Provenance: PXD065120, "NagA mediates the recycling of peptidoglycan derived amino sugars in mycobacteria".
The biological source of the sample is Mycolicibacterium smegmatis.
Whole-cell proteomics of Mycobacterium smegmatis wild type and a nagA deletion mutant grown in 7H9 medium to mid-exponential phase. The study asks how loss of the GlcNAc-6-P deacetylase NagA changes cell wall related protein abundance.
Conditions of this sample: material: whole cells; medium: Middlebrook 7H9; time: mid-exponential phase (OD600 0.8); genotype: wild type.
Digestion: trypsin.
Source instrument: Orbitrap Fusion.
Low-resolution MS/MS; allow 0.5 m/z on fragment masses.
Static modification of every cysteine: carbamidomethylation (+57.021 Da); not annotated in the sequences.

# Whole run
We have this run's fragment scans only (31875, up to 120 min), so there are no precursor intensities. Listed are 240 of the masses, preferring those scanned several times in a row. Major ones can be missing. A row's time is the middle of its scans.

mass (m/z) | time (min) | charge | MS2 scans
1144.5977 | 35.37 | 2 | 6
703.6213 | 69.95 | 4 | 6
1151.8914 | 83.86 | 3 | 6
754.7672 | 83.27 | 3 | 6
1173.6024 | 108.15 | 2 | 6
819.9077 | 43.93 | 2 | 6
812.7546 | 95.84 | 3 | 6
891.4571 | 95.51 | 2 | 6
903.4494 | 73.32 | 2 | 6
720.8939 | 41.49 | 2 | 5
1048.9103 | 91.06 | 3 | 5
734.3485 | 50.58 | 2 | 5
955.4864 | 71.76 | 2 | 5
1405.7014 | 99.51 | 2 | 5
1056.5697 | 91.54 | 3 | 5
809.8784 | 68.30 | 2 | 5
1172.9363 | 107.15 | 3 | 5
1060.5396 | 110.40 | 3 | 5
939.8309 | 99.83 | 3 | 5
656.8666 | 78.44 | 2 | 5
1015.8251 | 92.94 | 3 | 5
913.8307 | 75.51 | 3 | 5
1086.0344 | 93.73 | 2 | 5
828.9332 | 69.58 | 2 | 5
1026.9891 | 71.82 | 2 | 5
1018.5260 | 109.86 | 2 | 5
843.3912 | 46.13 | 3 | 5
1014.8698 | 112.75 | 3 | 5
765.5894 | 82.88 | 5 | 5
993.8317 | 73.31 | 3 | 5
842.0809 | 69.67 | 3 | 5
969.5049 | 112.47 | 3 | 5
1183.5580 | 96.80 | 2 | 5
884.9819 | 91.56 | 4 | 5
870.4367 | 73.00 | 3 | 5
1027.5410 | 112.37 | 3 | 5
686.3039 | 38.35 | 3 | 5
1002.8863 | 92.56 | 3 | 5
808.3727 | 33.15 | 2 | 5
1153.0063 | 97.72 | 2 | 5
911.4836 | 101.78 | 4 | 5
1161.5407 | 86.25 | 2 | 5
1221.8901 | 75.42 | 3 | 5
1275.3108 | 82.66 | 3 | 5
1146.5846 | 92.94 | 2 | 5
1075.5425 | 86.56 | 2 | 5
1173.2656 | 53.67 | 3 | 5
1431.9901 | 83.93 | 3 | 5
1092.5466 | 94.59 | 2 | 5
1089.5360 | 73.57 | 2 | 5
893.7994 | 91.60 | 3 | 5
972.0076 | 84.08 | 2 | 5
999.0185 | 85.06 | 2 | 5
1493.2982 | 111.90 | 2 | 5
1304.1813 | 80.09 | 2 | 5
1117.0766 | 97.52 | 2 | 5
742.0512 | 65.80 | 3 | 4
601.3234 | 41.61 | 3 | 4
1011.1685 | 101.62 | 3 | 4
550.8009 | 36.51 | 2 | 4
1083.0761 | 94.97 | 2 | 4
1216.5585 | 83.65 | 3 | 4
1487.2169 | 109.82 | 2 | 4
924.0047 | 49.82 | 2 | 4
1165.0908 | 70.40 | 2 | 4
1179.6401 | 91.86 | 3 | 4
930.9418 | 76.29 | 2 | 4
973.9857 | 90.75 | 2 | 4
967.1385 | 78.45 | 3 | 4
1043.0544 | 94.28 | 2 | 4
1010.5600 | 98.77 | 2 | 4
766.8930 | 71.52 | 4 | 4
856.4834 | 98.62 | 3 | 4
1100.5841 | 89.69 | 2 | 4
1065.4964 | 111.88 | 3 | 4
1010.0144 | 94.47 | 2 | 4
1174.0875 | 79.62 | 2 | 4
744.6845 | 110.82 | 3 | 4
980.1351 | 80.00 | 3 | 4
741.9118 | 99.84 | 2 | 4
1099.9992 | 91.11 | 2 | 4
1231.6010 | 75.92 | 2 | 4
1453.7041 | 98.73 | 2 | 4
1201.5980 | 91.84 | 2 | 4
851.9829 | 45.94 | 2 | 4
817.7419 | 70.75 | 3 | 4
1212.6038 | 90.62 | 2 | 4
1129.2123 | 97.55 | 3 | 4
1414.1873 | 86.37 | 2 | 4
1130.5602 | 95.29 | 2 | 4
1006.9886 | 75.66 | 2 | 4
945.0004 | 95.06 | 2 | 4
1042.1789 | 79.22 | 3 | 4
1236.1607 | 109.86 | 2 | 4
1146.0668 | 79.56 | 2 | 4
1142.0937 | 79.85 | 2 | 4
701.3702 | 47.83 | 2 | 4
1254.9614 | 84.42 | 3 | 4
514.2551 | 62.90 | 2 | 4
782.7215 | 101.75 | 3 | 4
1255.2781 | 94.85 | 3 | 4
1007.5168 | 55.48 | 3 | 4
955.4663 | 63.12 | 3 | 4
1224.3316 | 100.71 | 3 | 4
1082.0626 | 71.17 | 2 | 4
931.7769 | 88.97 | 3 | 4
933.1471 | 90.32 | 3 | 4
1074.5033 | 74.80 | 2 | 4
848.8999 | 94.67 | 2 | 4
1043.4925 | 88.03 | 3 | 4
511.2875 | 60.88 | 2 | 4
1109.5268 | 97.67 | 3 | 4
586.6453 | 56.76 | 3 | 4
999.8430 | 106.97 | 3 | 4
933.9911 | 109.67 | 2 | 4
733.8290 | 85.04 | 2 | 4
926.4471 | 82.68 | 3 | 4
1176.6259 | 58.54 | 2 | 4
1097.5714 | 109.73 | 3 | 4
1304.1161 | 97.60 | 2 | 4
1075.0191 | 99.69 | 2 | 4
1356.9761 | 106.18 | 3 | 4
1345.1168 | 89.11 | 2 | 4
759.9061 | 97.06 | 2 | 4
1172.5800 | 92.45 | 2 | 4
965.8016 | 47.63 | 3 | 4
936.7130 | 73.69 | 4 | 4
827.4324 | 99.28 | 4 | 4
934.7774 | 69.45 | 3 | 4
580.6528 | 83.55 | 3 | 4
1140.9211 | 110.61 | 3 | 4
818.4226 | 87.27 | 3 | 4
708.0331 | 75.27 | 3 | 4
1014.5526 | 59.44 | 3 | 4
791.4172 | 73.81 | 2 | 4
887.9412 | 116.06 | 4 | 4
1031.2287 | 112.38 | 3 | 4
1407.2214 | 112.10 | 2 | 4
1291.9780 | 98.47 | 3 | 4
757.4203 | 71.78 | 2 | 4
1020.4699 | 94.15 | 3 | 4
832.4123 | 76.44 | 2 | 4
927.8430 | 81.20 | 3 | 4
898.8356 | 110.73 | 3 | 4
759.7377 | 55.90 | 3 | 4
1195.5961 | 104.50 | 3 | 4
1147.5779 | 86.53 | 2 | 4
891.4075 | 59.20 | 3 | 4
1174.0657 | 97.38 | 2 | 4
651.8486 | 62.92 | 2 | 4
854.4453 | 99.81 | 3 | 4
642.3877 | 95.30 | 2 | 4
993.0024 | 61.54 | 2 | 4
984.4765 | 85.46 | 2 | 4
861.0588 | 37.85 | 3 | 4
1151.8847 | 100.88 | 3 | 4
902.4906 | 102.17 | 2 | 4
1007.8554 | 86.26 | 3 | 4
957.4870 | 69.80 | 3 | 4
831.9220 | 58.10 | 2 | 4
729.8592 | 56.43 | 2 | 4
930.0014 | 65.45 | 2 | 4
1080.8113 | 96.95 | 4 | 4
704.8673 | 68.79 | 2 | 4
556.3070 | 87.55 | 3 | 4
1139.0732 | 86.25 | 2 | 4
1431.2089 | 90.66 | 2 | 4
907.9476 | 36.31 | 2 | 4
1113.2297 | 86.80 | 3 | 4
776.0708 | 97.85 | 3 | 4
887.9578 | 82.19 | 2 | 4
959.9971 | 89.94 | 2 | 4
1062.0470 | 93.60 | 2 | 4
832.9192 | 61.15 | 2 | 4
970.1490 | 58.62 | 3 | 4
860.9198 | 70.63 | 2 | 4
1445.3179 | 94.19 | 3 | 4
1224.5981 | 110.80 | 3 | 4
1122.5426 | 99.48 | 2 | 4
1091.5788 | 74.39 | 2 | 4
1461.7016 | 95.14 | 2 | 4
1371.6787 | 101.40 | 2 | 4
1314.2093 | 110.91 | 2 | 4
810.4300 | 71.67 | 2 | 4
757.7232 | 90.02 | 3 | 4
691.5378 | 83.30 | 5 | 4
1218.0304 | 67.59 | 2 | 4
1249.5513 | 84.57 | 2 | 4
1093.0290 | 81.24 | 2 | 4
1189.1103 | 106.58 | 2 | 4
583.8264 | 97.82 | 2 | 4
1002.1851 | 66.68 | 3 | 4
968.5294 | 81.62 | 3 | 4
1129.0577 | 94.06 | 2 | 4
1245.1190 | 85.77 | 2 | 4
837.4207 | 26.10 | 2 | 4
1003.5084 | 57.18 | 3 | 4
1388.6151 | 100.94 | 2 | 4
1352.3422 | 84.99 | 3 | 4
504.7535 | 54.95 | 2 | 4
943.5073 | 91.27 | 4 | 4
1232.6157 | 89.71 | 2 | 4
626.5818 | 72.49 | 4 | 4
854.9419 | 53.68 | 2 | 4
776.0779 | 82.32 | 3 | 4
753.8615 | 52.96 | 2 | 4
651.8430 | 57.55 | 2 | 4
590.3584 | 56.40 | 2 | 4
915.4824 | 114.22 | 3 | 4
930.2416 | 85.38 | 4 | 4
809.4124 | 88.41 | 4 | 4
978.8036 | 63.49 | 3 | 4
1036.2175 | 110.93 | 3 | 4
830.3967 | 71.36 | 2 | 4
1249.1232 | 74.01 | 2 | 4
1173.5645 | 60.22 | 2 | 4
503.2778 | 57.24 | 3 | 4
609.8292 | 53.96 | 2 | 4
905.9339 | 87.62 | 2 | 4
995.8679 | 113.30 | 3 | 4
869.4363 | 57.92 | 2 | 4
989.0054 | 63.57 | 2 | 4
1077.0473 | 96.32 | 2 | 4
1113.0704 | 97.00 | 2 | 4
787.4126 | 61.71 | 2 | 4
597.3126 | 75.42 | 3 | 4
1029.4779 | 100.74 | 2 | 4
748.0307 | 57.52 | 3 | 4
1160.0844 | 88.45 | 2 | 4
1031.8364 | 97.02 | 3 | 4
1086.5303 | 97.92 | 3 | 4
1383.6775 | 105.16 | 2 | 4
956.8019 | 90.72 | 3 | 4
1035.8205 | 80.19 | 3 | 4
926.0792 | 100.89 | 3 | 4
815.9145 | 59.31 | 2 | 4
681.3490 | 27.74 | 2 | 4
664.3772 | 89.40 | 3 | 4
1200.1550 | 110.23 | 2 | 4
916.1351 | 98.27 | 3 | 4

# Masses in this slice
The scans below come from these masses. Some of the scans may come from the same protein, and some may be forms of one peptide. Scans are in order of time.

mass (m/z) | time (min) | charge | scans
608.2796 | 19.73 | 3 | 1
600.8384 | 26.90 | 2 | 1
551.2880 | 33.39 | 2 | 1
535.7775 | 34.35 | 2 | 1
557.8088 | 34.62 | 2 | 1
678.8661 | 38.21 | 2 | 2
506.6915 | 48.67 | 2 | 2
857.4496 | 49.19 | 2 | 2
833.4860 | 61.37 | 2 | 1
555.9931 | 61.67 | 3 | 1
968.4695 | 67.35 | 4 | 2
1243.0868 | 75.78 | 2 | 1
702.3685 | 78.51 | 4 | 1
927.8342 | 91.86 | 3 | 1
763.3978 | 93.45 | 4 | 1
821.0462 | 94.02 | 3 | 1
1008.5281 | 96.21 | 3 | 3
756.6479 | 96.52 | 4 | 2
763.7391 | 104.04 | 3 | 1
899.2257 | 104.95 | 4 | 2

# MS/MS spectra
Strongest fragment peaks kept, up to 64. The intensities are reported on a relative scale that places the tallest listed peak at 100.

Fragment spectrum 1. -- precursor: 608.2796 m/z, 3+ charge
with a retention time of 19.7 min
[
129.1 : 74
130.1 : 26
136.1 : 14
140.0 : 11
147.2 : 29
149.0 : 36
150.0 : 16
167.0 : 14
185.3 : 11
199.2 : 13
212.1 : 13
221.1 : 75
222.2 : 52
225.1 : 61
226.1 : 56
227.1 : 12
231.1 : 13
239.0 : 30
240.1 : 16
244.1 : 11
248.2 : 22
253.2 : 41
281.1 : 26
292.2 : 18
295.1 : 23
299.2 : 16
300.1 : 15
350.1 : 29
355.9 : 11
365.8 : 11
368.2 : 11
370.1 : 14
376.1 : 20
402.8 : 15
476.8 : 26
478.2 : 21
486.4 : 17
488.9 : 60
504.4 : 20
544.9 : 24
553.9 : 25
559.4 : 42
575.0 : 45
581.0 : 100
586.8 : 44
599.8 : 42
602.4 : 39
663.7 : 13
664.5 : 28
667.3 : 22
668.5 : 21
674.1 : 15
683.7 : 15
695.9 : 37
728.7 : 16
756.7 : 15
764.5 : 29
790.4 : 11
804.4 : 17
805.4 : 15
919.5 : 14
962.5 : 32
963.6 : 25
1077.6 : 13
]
Assigned peaks: none
What it could be: unknown

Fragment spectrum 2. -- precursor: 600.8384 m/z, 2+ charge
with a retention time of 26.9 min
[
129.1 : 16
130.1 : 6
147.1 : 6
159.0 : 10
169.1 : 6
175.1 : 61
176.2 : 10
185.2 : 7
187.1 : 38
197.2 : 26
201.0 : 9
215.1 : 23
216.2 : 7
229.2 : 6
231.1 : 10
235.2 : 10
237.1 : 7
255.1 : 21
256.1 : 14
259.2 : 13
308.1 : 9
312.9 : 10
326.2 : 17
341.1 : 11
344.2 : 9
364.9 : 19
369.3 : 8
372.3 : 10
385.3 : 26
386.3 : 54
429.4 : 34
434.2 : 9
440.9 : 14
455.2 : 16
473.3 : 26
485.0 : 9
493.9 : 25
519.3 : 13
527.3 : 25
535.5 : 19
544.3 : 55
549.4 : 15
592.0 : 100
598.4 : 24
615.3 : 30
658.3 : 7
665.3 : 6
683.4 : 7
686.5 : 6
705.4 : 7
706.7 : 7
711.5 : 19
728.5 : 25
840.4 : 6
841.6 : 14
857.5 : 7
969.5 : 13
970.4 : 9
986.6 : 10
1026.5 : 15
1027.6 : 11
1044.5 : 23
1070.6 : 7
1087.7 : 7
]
Assigned peaks: 175.1 [y1 +R], 544.3 [y5], 615.3 [y6 +A], 728.5 [y7 +L], 364.9 [y7(2+)], 857.5 [y8 +E], 429.4 [y8(2+)], 986.6 [y9 +E], 493.9 [y9(2+)], 1087.7 [y10 +T], 215.1 [b2 +LT], 344.2 [b3 +E], 473.3 [b4 +E], 1026.5 [b10], 527.3 [y5-17], 840.4 [y8-17], 969.5 [y9-17], 1070.6 [y10-17], 197.2 [b2-18], 326.2 [b3-18], 455.2 [b4-18], 187.1 [a2], 592.0 [parent-18(2+)], 970.4 [y9-17 isotope], 1027.6 [b10 isotope]
What it could be:
1. LTEELAGGVRR (secure, 99%)

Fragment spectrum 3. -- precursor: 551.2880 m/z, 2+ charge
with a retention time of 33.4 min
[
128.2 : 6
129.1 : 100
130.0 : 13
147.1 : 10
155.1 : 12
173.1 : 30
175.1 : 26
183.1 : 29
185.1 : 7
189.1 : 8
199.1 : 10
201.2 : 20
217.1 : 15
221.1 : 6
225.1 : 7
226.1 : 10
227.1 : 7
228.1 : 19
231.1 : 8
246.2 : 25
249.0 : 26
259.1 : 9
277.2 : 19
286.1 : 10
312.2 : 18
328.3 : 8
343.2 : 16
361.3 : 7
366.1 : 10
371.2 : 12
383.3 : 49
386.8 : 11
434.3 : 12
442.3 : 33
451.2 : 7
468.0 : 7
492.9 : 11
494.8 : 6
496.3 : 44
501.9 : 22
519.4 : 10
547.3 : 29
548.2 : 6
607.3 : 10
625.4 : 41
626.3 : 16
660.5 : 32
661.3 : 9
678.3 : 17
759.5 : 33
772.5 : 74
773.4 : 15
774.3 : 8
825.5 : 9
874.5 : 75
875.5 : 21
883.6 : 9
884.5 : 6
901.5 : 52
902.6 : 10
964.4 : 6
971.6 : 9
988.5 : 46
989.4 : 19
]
Assigned peaks: 175.1 [y1 +R], 246.2 [y2 +A], 383.3 [y3 +H], 496.3 [y4 +L], 625.4 [y5 +E], 772.5 [y6 +F], 386.8 [y6(2+)], 901.5 [y7 +E], 451.2 [y7(2+)], 988.5 [y8 +S], 494.8 [y8(2+)], 201.2 [b2 +LS], 228.1 [y2-18], 607.3 [y5-18], 183.1 [b2-18], 312.2 [b3-18], 173.1 [a2], 626.3 [y5 isotope], 773.4 [y6 isotope], 902.6 [y7 isotope], 989.4 [y8 isotope]
What it could be:
1. LSEFELHAR (secure, 99%)

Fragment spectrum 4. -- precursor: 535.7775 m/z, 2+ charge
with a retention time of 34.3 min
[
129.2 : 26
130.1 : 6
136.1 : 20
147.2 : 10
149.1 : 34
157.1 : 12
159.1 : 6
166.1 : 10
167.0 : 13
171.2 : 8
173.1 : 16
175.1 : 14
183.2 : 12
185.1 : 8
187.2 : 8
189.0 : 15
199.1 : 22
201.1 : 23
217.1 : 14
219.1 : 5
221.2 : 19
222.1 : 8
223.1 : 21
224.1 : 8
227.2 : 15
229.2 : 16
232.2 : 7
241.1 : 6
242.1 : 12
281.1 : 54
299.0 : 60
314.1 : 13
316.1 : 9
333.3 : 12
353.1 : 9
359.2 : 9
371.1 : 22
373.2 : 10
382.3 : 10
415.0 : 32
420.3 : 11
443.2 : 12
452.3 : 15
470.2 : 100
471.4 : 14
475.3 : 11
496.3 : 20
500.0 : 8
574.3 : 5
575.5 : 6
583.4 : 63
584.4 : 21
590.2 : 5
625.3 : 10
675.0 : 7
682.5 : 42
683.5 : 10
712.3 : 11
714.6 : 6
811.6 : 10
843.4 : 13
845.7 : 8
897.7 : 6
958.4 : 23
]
Assigned peaks: 175.1 [y1 +R], 373.2 [y3 +TP], 470.2 [y4 +P], 583.4 [y5 +L], 682.5 [y6 +V], 811.6 [y7 +E], 173.1 [b2 +GD], 157.1 [y1-18], 452.3 [y4-18], 242.1 [b3-18], 371.1 [b4-18], 232.2 [a3], 584.4 [y5 isotope], 683.5 [y6 isotope]
What it could be:
1. GDSEVLPTPR (secure, 99%)

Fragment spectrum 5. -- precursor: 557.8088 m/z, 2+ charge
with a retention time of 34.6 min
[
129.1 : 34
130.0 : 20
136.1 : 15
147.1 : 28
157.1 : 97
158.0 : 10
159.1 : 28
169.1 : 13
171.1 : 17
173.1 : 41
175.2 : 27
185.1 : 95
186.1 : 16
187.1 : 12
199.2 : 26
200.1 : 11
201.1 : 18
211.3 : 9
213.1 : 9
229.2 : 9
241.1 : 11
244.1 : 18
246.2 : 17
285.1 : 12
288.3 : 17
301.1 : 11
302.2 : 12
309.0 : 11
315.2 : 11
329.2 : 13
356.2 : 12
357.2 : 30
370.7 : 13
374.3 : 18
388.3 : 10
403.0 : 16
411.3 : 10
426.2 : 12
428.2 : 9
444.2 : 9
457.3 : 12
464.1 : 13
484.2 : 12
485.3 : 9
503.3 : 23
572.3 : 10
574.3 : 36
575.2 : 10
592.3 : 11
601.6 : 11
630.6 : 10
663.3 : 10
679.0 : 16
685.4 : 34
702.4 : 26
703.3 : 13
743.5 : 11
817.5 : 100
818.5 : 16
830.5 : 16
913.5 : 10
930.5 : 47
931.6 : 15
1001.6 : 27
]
Assigned peaks: 147.1 [y1 +K], 246.2 [y2 +V], 374.3 [y3 +Q], 503.3 [y4 +E], 574.3 [y5 +A], 702.4 [y6 +Q], 817.5 [y7 +D], 930.5 [y8 +I], 1001.6 [y9 +A], 185.1 [b2 +LA], 129.1 [y1-18], 685.4 [y6-17], 913.5 [y8-17], 157.1 [a2], 575.2 [y5 isotope], 703.3 [y6 isotope], 818.5 [y7 isotope], 931.6 [y8 isotope]
What it could be:
1. LAIDQAEQVK (secure, 99%)

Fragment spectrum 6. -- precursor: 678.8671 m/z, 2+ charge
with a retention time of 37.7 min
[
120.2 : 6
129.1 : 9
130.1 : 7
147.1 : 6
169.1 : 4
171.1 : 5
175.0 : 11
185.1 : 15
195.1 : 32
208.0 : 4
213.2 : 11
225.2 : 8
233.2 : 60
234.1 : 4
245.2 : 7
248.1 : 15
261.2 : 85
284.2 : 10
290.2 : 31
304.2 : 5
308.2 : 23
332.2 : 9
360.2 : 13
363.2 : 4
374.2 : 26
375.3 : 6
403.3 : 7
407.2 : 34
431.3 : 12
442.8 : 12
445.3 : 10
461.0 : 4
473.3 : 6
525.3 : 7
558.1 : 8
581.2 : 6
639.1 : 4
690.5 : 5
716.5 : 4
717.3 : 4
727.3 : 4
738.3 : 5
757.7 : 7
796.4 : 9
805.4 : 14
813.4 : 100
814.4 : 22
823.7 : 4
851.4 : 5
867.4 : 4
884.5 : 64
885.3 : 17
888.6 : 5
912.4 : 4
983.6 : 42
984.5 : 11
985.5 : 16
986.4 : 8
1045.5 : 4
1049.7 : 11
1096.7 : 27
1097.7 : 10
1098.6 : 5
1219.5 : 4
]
Assigned peaks: 175.0 [y1 +R], 304.2 [y2 +E], 716.5 [y6], 813.4 [y7 +P], 407.2 [y7(2+)], 884.5 [y8 +A], 442.8 [y8(2+)], 983.6 [y9 +V], 1096.7 [y10 +L], 261.2 [b2 +IF], 374.2 [b3 +L], 473.3 [b4 +V], 525.3 [y4-17], 796.4 [y7-17], 867.4 [y8-17], 233.2 [a2], 445.3 [a4], 888.6 [a9], 120.2 [immonium F], 375.3 [b3 isotope], 814.4 [y7 isotope], 885.3 [y8 isotope], 984.5 [y9 isotope], 1097.7 [y10 isotope]
What it could be:
1. IFLVAPSSTHER (secure, 99%)

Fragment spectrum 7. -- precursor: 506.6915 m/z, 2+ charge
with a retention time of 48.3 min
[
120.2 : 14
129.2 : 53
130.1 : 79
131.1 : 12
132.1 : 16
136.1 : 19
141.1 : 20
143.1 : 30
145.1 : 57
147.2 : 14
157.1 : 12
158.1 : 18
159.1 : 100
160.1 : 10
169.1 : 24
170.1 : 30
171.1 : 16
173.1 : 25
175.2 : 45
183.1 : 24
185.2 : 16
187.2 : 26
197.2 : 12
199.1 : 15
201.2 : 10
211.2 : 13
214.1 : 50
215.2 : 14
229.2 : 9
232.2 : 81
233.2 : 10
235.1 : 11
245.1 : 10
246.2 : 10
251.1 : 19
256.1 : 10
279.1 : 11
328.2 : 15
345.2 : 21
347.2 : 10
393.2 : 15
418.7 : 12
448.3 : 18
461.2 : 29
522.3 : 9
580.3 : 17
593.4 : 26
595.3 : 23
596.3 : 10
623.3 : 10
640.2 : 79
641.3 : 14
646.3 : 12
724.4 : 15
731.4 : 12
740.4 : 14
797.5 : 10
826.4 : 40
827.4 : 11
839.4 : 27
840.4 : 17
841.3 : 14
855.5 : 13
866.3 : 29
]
Assigned peaks: none
What it could be: none found

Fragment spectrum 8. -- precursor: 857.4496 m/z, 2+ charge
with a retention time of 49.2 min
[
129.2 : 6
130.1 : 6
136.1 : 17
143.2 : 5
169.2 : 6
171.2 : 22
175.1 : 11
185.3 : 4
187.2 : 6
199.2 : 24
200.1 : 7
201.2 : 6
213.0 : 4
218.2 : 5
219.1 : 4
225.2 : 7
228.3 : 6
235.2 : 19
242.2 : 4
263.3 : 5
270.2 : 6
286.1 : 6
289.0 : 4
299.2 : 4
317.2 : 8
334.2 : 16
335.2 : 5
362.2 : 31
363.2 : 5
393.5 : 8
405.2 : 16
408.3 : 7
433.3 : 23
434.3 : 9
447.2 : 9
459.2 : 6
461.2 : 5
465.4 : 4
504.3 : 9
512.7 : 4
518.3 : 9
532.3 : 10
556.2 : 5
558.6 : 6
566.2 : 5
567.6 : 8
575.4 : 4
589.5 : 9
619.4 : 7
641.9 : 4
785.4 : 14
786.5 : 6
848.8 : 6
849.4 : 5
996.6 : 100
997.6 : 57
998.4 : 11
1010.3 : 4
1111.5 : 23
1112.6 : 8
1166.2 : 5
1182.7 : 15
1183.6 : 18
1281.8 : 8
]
Assigned peaks: 175.1 [y1 +R], 447.2 [y5], 518.3 [y6 +A], 589.5 [y7 +A], 785.4 [y9 +PV], 393.5 [y9(2+)], 996.6 [y11 +PN], 1111.5 [y12 +D], 556.2 [y12(2+)], 1182.7 [y13 +A], 1281.8 [y14 +V], 199.2 [b2 +VV], 362.2 [b3 +Y], 433.3 [b4 +A], 532.3 [b5 +V], 171.2 [a2], 334.2 [a3], 405.2 [a4], 504.3 [a5], 575.4 [a6], 136.1 [immonium Y], 363.2 [b3 isotope], 434.3 [b4 isotope], 786.5 [y9 isotope], 997.6 [y11 isotope], 1112.6 [y12 isotope]
What it could be:
1. VVYAVADPNPVAAGGSAR (secure, 99%)

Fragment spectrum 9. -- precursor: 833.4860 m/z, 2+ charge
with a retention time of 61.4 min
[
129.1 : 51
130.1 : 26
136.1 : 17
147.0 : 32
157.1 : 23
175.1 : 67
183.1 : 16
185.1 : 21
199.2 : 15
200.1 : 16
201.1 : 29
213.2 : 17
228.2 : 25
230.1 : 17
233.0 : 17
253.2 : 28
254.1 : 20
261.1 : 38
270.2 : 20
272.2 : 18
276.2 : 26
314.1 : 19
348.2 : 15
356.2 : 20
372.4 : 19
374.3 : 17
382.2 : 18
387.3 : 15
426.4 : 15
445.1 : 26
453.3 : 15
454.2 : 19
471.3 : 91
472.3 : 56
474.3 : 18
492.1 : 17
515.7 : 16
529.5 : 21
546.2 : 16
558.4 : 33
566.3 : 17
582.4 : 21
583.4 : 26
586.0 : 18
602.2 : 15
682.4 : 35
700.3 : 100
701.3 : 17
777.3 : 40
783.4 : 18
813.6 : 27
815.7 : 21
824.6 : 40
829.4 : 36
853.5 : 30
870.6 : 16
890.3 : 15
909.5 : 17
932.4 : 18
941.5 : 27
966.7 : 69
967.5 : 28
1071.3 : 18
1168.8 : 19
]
Assigned peaks: 175.1 [y1 +R], 853.5 [y9], 966.7 [y10 +I], 1168.8 [y12 +SD], 777.3 [y15(2+) +REV], 270.2 [b2 +IR], 700.3 [b6], 813.6 [b7 +I], 157.1 [y1-18], 582.4 [y6-18], 253.2 [b2-17], 382.2 [b3-17], 682.4 [b6-18], 583.4 [y6-17 or b11(2+)], 824.6 [parent-18(2+)], 701.3 [b6 isotope], 967.5 [y10 isotope]
What it could be:
1. IREVSDIPVGVGLGVR (probable, 90%)

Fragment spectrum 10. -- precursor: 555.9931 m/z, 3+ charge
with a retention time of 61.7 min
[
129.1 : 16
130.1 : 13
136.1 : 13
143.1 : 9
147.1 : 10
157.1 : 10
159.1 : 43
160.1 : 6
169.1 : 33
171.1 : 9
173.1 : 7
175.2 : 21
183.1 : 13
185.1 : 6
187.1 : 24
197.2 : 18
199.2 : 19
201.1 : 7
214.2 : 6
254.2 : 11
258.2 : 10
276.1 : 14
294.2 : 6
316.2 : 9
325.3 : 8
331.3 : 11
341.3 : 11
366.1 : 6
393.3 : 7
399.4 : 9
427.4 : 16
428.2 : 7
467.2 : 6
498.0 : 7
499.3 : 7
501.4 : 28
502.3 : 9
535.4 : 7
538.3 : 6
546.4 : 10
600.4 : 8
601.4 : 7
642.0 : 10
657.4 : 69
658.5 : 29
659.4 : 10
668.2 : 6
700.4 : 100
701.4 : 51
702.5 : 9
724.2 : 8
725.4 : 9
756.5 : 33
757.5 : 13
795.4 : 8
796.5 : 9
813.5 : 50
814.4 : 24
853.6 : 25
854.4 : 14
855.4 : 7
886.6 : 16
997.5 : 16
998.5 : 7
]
Same neutral mass as scan 9, at another charge and at about the same time. Recurring here: that scan's b6, b7, y1 and y9.
Assigned peaks: 175.2 [y1 +R], 331.3 [y3 +GV], 501.4 [y5 +GL], 600.4 [y6 +V], 657.4 [y7 +G], 756.5 [y8 +V], 853.6 [y9 +P], 399.4 [b3 +IRE], 700.4 [b6 +VSD], 813.5 [b7 +I], 796.5 [b7-17], 427.4 [y9(2+) or y4-17], 502.3 [y5 isotope], 658.5 [y7 isotope], 701.4 [b6 isotope], 757.5 [y8 isotope], 814.4 [b7 isotope], 854.4 [y9 isotope]
What it could be:
1. IREVSDIPVGVGLGVR (secure, 99%)

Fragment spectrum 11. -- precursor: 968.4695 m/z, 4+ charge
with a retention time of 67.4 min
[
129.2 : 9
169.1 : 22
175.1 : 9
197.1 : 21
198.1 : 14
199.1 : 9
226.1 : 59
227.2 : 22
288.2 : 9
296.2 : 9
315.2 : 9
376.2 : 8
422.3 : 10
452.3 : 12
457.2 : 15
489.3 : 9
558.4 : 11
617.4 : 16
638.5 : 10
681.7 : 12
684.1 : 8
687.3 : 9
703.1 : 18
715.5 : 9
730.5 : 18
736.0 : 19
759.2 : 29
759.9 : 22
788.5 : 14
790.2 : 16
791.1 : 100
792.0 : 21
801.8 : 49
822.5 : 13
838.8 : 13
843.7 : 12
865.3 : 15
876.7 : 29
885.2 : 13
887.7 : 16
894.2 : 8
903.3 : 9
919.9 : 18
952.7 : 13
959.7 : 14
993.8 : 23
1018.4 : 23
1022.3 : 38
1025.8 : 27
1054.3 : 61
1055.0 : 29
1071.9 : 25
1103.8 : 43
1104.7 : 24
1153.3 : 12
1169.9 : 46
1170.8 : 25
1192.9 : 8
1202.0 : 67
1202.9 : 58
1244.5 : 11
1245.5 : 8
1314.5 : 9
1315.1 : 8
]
Assigned peaks: 175.1 [y1 +R], 617.4 [y7], 730.5 [y8 +L], 843.7 [y9 +L], 422.3 [y9(2+)], 791.1 [y15(2+)], 1025.8 [y20(2+)], 684.1 [y20(3+)], 1054.3 [y21(2+) +G], 1103.8 [y22(2+) +V], 1153.3 [y23(2+) +V], 1202.0 [y24(2+) +P], 801.8 [y24(3+)], 1314.5 [y26(2+) +PQ], 876.7 [y26(3+)], 457.2 [b5], 687.3 [b7 +ET], 903.3 [b9 +DT], 1018.4 [b10 +D], 1244.5 [b12 +PE], 558.4 [a6 or b11(2+)], 1245.5 [b12 isotope]
What it could be:
1. AAADQETDTDPEPQPVVGPDAADHRPTVM(ox)LLGGGALSR (probable, 90%)

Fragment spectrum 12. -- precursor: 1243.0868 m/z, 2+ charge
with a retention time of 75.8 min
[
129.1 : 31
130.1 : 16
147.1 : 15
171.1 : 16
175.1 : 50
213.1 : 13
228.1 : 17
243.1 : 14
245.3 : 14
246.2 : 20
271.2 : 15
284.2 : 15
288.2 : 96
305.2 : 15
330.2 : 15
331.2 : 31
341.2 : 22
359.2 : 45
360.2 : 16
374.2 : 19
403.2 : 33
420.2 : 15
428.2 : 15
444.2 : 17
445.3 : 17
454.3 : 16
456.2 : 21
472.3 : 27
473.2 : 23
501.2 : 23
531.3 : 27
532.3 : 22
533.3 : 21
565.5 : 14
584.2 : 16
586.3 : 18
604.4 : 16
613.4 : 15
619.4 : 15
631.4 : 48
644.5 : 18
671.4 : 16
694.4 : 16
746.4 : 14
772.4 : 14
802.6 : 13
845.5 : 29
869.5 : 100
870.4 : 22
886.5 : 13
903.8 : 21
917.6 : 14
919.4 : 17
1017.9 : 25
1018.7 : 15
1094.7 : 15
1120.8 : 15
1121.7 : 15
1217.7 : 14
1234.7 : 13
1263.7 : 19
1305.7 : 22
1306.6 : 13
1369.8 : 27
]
Assigned peaks: 147.1 [y1 +K], 305.2 [y3 +SA], 420.2 [y4 +D], 604.4 [y6 +AL], 772.4 [y8 +PA], 869.5 [y9 +P], 1369.8 [y13], 374.2 [b4], 586.3 [b6 +VL], 802.6 [b8 +ES], 129.1 [y1-18], 288.2 [y3-17], 403.2 [y4-17], 456.2 [b5-17], 175.1 [a2], 445.3 [a5], 870.4 [y9 isotope]
What it could be:
1. SDNGVLESWQPQQM(ox)PPAALDSAK (secure, 99%)

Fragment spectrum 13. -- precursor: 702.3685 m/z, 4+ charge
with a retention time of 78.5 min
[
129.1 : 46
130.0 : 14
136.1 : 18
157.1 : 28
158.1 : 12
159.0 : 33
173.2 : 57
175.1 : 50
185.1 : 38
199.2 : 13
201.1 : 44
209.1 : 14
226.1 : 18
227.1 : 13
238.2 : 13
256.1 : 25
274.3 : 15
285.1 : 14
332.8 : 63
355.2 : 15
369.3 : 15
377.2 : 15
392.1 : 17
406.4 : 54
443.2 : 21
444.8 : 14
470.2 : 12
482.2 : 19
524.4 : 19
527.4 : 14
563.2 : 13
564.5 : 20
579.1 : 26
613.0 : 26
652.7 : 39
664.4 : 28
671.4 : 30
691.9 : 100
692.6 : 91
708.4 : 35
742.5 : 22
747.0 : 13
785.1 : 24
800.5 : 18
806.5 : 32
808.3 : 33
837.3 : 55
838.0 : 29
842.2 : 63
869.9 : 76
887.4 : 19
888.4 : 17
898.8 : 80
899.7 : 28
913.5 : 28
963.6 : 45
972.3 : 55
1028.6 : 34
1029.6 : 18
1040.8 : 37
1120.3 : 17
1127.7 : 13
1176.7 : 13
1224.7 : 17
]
Assigned peaks: 175.1 [y1 +R], 274.3 [y2 +V], 524.4 [y4 +HI], 671.4 [y5 +F], 800.5 [y6 +E], 913.5 [y7 +L], 1028.6 [y8 +D], 579.1 [y9(2+) +K], 691.9 [y11(2+) +PE], 806.5 [y14(2+) +GGD], 842.2 [y15(2+) +A], 972.3 [y17(2+) +FI], 1040.8 [y18(2+) +H], 747.0 [y20(3+) +SA], 808.3 [y22(3+) +AL], 837.3 [y23(3+) +S], 201.1 [b2 +LS], 157.1 [y1-18], 256.1 [y2-18], 369.3 [y3-18], 173.2 [a2], 898.8 [y16(2+) or y25(3+)], 1029.6 [y8 isotope]
What it could be:
1. LSPSALSAHFIAGGDPEKDLEFHIVR (secure, 99%)

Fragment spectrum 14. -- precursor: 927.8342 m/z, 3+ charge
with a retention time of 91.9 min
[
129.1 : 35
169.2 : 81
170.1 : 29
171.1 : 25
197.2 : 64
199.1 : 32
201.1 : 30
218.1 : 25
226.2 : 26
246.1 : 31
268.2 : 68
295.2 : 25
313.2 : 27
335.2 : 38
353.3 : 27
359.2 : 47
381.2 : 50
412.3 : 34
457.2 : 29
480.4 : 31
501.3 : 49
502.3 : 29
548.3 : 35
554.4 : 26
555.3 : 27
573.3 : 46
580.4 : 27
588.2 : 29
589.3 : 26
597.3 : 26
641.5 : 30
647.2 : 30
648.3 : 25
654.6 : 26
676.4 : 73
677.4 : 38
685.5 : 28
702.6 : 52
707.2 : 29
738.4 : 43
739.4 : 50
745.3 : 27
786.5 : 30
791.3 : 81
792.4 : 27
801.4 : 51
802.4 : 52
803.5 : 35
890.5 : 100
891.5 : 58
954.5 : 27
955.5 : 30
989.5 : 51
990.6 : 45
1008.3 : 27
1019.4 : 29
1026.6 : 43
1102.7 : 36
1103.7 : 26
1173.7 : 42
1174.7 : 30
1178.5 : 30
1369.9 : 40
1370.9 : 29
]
Assigned peaks: 335.2 [y3 +TSK], 548.3 [y5 +NV], 676.4 [y7 +GA], 791.3 [y8 +D], 890.5 [y9 +V], 989.5 [y10 +V], 1102.7 [y11 +L], 1173.7 [y12 +A], 1369.9 [y14 +PV], 685.5 [y14(2+)], 801.4 [b7], 955.5 [b9 +PG], 1026.6 [b10 +A], 707.2 [b14(2+)], 129.1 [y1-18], 201.1 [a2], 677.4 [y7 isotope], 792.4 [y8 isotope], 891.5 [y9 isotope], 1103.7 [y11 isotope], 1370.9 [y14 isotope]
What it could be:
1. VEKLDSEPGASVSLPVALVVDGANVTSK (probable, 90%)

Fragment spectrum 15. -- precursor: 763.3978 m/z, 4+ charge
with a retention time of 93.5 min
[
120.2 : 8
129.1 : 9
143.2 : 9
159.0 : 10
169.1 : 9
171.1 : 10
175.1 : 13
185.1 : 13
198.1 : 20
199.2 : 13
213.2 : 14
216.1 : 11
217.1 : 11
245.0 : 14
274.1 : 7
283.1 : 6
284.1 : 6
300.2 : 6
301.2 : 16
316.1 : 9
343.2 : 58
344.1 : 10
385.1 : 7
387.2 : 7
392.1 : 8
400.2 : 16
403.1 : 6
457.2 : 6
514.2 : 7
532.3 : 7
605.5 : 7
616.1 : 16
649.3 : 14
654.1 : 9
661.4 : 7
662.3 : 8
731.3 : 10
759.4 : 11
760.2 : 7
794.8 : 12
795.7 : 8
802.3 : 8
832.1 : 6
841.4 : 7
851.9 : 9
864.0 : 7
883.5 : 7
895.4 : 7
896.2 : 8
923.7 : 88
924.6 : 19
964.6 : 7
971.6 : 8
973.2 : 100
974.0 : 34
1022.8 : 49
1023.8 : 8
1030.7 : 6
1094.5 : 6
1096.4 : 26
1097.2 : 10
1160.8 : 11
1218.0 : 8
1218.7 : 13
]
Assigned peaks: 175.1 [y1 +R], 343.2 [y3 +PA], 662.3 [y6 +GFD], 400.2 [y7(2+) +H], 794.8 [y15(2+)], 851.9 [y16(2+) +L], 923.7 [y18(2+) +GS], 973.2 [y19(2+) +V], 649.3 [y19(3+)], 1022.8 [y20(2+) +V], 1096.4 [y21(2+) +F], 1160.8 [y22(2+) +E], 1218.0 [y23(2+) +D], 159.0 [b2 +AS], 216.1 [b3 +G], 731.3 [b8], 198.1 [b3-18], 301.2 [a4], 616.1 [b7 or y18(3+)]
What it could be:
1. ASGLESADEFVVGSLAGPRPVVLHGFDPAR (secure, 99%)

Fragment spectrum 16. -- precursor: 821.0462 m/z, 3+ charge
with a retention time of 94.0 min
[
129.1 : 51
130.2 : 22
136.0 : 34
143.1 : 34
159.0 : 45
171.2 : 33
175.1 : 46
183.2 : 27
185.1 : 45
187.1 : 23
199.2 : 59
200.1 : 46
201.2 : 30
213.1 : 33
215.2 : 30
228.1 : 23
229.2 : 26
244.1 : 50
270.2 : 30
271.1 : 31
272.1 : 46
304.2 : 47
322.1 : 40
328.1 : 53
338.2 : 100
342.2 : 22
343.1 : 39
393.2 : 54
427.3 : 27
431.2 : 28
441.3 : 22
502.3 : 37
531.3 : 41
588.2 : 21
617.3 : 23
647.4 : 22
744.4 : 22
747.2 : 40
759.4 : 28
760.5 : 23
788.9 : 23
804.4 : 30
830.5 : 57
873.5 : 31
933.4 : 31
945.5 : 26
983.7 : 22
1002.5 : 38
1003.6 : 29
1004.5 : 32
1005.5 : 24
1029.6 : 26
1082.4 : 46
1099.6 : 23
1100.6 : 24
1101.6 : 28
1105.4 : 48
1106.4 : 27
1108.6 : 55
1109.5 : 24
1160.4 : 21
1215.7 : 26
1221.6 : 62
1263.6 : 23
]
Assigned peaks: 175.1 [y1 +R], 338.2 [y2 +Y], 747.2 [y5 +YMD], 933.4 [y6 +W], 1105.4 [y8 +GD], 1263.6 [y10 +SA], 1082.4 [y18(2+)], 1160.4 [y20(2+) +GV], 143.1 [b2 +AA], 830.5 [b8], 1099.6 [b11 +PDG], 136.0 [immonium Y], 159.0 [immonium W], 1106.4 [y8 isotope]
What it could be:
1. AAGVFDRLPDGVSAGDWYMDYR (secure, 99%)

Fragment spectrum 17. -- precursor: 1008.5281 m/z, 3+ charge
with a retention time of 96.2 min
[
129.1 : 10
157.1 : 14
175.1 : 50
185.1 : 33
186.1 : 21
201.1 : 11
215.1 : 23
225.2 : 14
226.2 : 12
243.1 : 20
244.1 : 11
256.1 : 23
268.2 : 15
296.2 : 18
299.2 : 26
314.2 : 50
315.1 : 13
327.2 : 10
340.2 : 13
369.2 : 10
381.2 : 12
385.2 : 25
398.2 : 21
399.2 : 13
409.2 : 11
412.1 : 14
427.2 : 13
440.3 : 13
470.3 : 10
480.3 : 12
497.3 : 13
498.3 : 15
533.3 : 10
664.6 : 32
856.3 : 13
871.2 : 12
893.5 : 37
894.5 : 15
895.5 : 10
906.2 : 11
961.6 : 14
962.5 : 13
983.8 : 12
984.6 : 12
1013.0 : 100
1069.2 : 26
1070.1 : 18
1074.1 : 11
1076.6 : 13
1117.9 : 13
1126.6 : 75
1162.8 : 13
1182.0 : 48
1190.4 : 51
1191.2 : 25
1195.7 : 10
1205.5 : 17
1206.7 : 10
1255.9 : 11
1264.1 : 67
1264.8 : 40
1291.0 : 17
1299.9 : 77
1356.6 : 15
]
Assigned peaks: 175.1 [y1 +R], 893.5 [y9], 664.6 [y12(2+) +RYD], 856.3 [y16(2+)], 906.2 [y17(2+) +V], 1013.0 [y20(2+) +GGV], 1069.2 [y21(2+) +L], 1126.6 [y22(2+) +N], 1190.4 [y23(2+) +Q], 1264.1 [y24(2+) +F], 243.1 [b2 +EL], 314.2 [b3 +A], 427.2 [b4 +L], 498.3 [b5 +A], 157.1 [y1-18], 225.2 [b2-18], 296.2 [b3-18], 409.2 [b4-18], 480.3 [b5-18], 1195.7 [b12-18], 215.1 [a2], 470.3 [a5], 894.5 [y9 isotope]
What it could be:
1. ELALAFQNLGGVVVAVDRYDAPAHGVADR (secure, 99%)

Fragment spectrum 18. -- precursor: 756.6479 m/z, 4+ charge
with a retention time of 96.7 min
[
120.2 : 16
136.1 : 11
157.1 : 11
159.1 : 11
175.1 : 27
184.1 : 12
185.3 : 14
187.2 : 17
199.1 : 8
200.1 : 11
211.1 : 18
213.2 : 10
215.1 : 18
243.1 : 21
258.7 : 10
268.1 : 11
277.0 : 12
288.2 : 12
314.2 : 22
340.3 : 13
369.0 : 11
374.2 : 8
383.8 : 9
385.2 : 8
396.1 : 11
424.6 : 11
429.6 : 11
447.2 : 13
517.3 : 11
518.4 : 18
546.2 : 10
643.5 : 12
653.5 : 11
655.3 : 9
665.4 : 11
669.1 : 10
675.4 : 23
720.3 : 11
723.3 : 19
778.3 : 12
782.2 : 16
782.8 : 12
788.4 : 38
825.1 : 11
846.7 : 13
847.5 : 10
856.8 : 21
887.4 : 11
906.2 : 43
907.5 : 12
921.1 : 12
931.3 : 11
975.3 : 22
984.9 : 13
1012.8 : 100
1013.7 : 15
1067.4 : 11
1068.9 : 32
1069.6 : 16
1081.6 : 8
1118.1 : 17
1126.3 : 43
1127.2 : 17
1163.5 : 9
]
The same neutral mass as scan 17, at another charge. The peaks in common include that scan's b2, b3, y1, y17(2+), y20(2+), y21(2+) and y22(2+).
Assigned peaks: 175.1 [y1 +R], 517.3 [y5], 856.8 [y16(2+)], 906.2 [y17(2+) +V], 1012.8 [y20(2+) +GGV], 1068.9 [y21(2+) +L], 1126.3 [y22(2+) +N], 243.1 [b2 +EL], 314.2 [b3 +A], 887.4 [b8], 157.1 [y1-18], 215.1 [a2], 120.2 [immonium F], 136.1 [immonium Y]
What it could be:
1. ELALAFQNLGGVVVAVDRYDAPAHGVADR (probable, 90%)

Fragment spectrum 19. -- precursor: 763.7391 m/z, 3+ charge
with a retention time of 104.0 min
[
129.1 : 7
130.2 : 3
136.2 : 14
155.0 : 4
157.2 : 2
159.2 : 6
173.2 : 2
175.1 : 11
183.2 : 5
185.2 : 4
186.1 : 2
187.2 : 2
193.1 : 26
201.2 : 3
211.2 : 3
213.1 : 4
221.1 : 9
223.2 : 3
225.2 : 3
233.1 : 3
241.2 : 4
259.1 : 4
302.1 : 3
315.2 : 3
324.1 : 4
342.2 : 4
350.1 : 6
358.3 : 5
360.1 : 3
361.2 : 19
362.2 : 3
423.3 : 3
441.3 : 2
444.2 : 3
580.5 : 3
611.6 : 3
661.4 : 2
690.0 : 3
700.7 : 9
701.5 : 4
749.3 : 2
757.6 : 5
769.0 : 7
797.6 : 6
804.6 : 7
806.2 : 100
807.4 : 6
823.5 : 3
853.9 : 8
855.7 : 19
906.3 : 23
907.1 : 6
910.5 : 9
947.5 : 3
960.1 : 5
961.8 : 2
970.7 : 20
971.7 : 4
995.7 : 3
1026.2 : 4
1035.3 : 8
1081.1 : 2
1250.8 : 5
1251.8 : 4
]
Assigned peaks: 175.1 [y1 +R], 361.2 [y2 +W], 700.7 [y11(2+)], 757.6 [y12(2+) +L], 806.2 [y13(2+) +P], 855.7 [y14(2+) +V], 906.3 [y15(2+) +T], 970.7 [y16(2+) +E], 1035.3 [y17(2+) +E], 221.1 [b2 +GY], 350.1 [b3 +E], 193.1 [a2], 136.2 [immonium Y], 159.2 [immonium W], 362.2 [y2 isotope]
What it could be:
1. GYEETVPLFVNALRPIEWR (secure, 99%)

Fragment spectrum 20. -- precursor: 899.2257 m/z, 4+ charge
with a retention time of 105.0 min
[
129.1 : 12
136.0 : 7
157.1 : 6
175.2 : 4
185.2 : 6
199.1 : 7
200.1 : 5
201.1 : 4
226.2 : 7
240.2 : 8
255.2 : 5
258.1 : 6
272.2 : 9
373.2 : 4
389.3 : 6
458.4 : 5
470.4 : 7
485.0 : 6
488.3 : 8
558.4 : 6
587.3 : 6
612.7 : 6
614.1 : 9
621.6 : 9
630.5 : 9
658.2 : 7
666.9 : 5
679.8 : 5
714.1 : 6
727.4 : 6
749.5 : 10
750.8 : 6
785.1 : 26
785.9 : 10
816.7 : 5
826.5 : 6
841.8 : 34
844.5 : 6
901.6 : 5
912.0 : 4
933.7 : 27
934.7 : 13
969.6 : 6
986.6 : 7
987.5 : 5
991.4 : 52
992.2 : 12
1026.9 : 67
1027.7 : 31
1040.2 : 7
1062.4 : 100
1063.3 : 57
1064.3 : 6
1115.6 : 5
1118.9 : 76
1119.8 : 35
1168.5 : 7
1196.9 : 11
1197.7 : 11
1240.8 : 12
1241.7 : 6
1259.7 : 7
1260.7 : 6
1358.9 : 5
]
Assigned peaks: 175.2 [y1 +R], 272.2 [y2 +P], 470.4 [y4 +PT], 614.1 [y11(2+)], 714.1 [y13(2+) +AE], 749.5 [y14(2+) +A], 785.1 [y15(2+) +A], 841.8 [y16(2+) +I], 933.7 [y18(2+) +AL], 991.4 [y19(2+) +D], 1026.9 [y20(2+) +A], 1062.4 [y21(2+) +A], 1118.9 [y22(2+) +I], 1196.9 [y24(2+) +GV], 258.1 [b2 +EK], 844.5 [b7], 458.4 [b8(2+) +A], 986.6 [b9 +A], 1115.6 [b10 +E], 558.4 [b10(2+)], 1259.7 [b12 +SG], 630.5 [b12(2+)], 1358.9 [b13 +V], 679.8 [b13(2+)], 157.1 [y1-18], 255.2 [y2-17], 240.2 [b2-18], 727.4 [b6-18], 969.6 [b9-17], 136.0 [immonium Y], 987.5 [b9 isotope], 1260.7 [b12 isotope]
What it could be:
1. EKPQYVVAAESGVIAADALIAAAERGDSEVLPTPR (secure, 99%)

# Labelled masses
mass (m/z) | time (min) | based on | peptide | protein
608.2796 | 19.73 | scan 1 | unassigned | -
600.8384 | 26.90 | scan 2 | LTEELAGGVRR | trpA
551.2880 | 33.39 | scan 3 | LSEFELHAR | purT
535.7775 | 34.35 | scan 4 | GDSEVLPTPR | purT
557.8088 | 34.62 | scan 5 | LAIDQAEQVK | ribD
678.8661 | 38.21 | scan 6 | IFLVAPSSTHER | trpA
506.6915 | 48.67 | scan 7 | unassigned | -
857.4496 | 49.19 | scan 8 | VVYAVADPNPVAAGGSAR | ribD
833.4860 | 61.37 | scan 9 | IREVSDIPVGVGLGVR | trpA
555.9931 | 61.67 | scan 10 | IREVSDIPVGVGLGVR | trpA
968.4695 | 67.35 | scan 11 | AAADQETDTDPEPQPVVGPDAADHRPTVM(ox)LLGGGALSR | purT
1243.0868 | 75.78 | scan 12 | SDNGVLESWQPQQM(ox)PPAALDSAK | purT
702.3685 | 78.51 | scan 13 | LSPSALSAHFIAGGDPEKDLEFHIVR | tesB-1
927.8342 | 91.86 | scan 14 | VEKLDSEPGASVSLPVALVVDGANVTSK | rplU
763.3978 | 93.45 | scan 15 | ASGLESADEFVVGSLAGPRPVVLHGFDPAR | dapF
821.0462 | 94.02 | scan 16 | AAGVFDRLPDGVSAGDWYMDYR | dapF
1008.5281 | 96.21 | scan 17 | ELALAFQNLGGVVVAVDRYDAPAHGVADR | purT
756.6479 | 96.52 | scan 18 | ELALAFQNLGGVVVAVDRYDAPAHGVADR | purT
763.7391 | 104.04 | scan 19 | GYEETVPLFVNALRPIEWR | tesB-1
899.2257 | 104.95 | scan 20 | EKPQYVVAAESGVIAADALIAAAERGDSEVLPTPR | purT

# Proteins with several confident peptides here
- Scans 2, 6, 9 and 10: 3 peptides of Tryptophan synthase alpha chain (trpA, I7FLJ2). These scans cover residues 149-160, 198-213 and 248-258 of its 262 residues.
- Scans 3, 4, 11, 12, 17, 18 and 20: 6 peptides of Phosphoribosylglycinamide formyltransferase 2 Purt (purT, I7F6L3). These scans cover residues 72-138, 157-191, 315-337 and 386-394 of its 484 residues.
- Scans 5 and 8: 2 peptides of Riboflavin biosynthesis protein RibD (ribD, I7FD80). These scans cover residues 11-20 and 99-116 of its 335 residues.
- Scans 13 and 19: 2 peptides of Acyl-CoA thioesterase II TesB1 (tesB-1, I7FDM1). These scans cover residues 56-81 and 140-158 of its 287 residues.
- Scans 15 and 16: 2 peptides of Diaminopimelate epimerase (dapF, A0QVY0). These scans cover residues 56-77 and 100-129 of its 291 residues.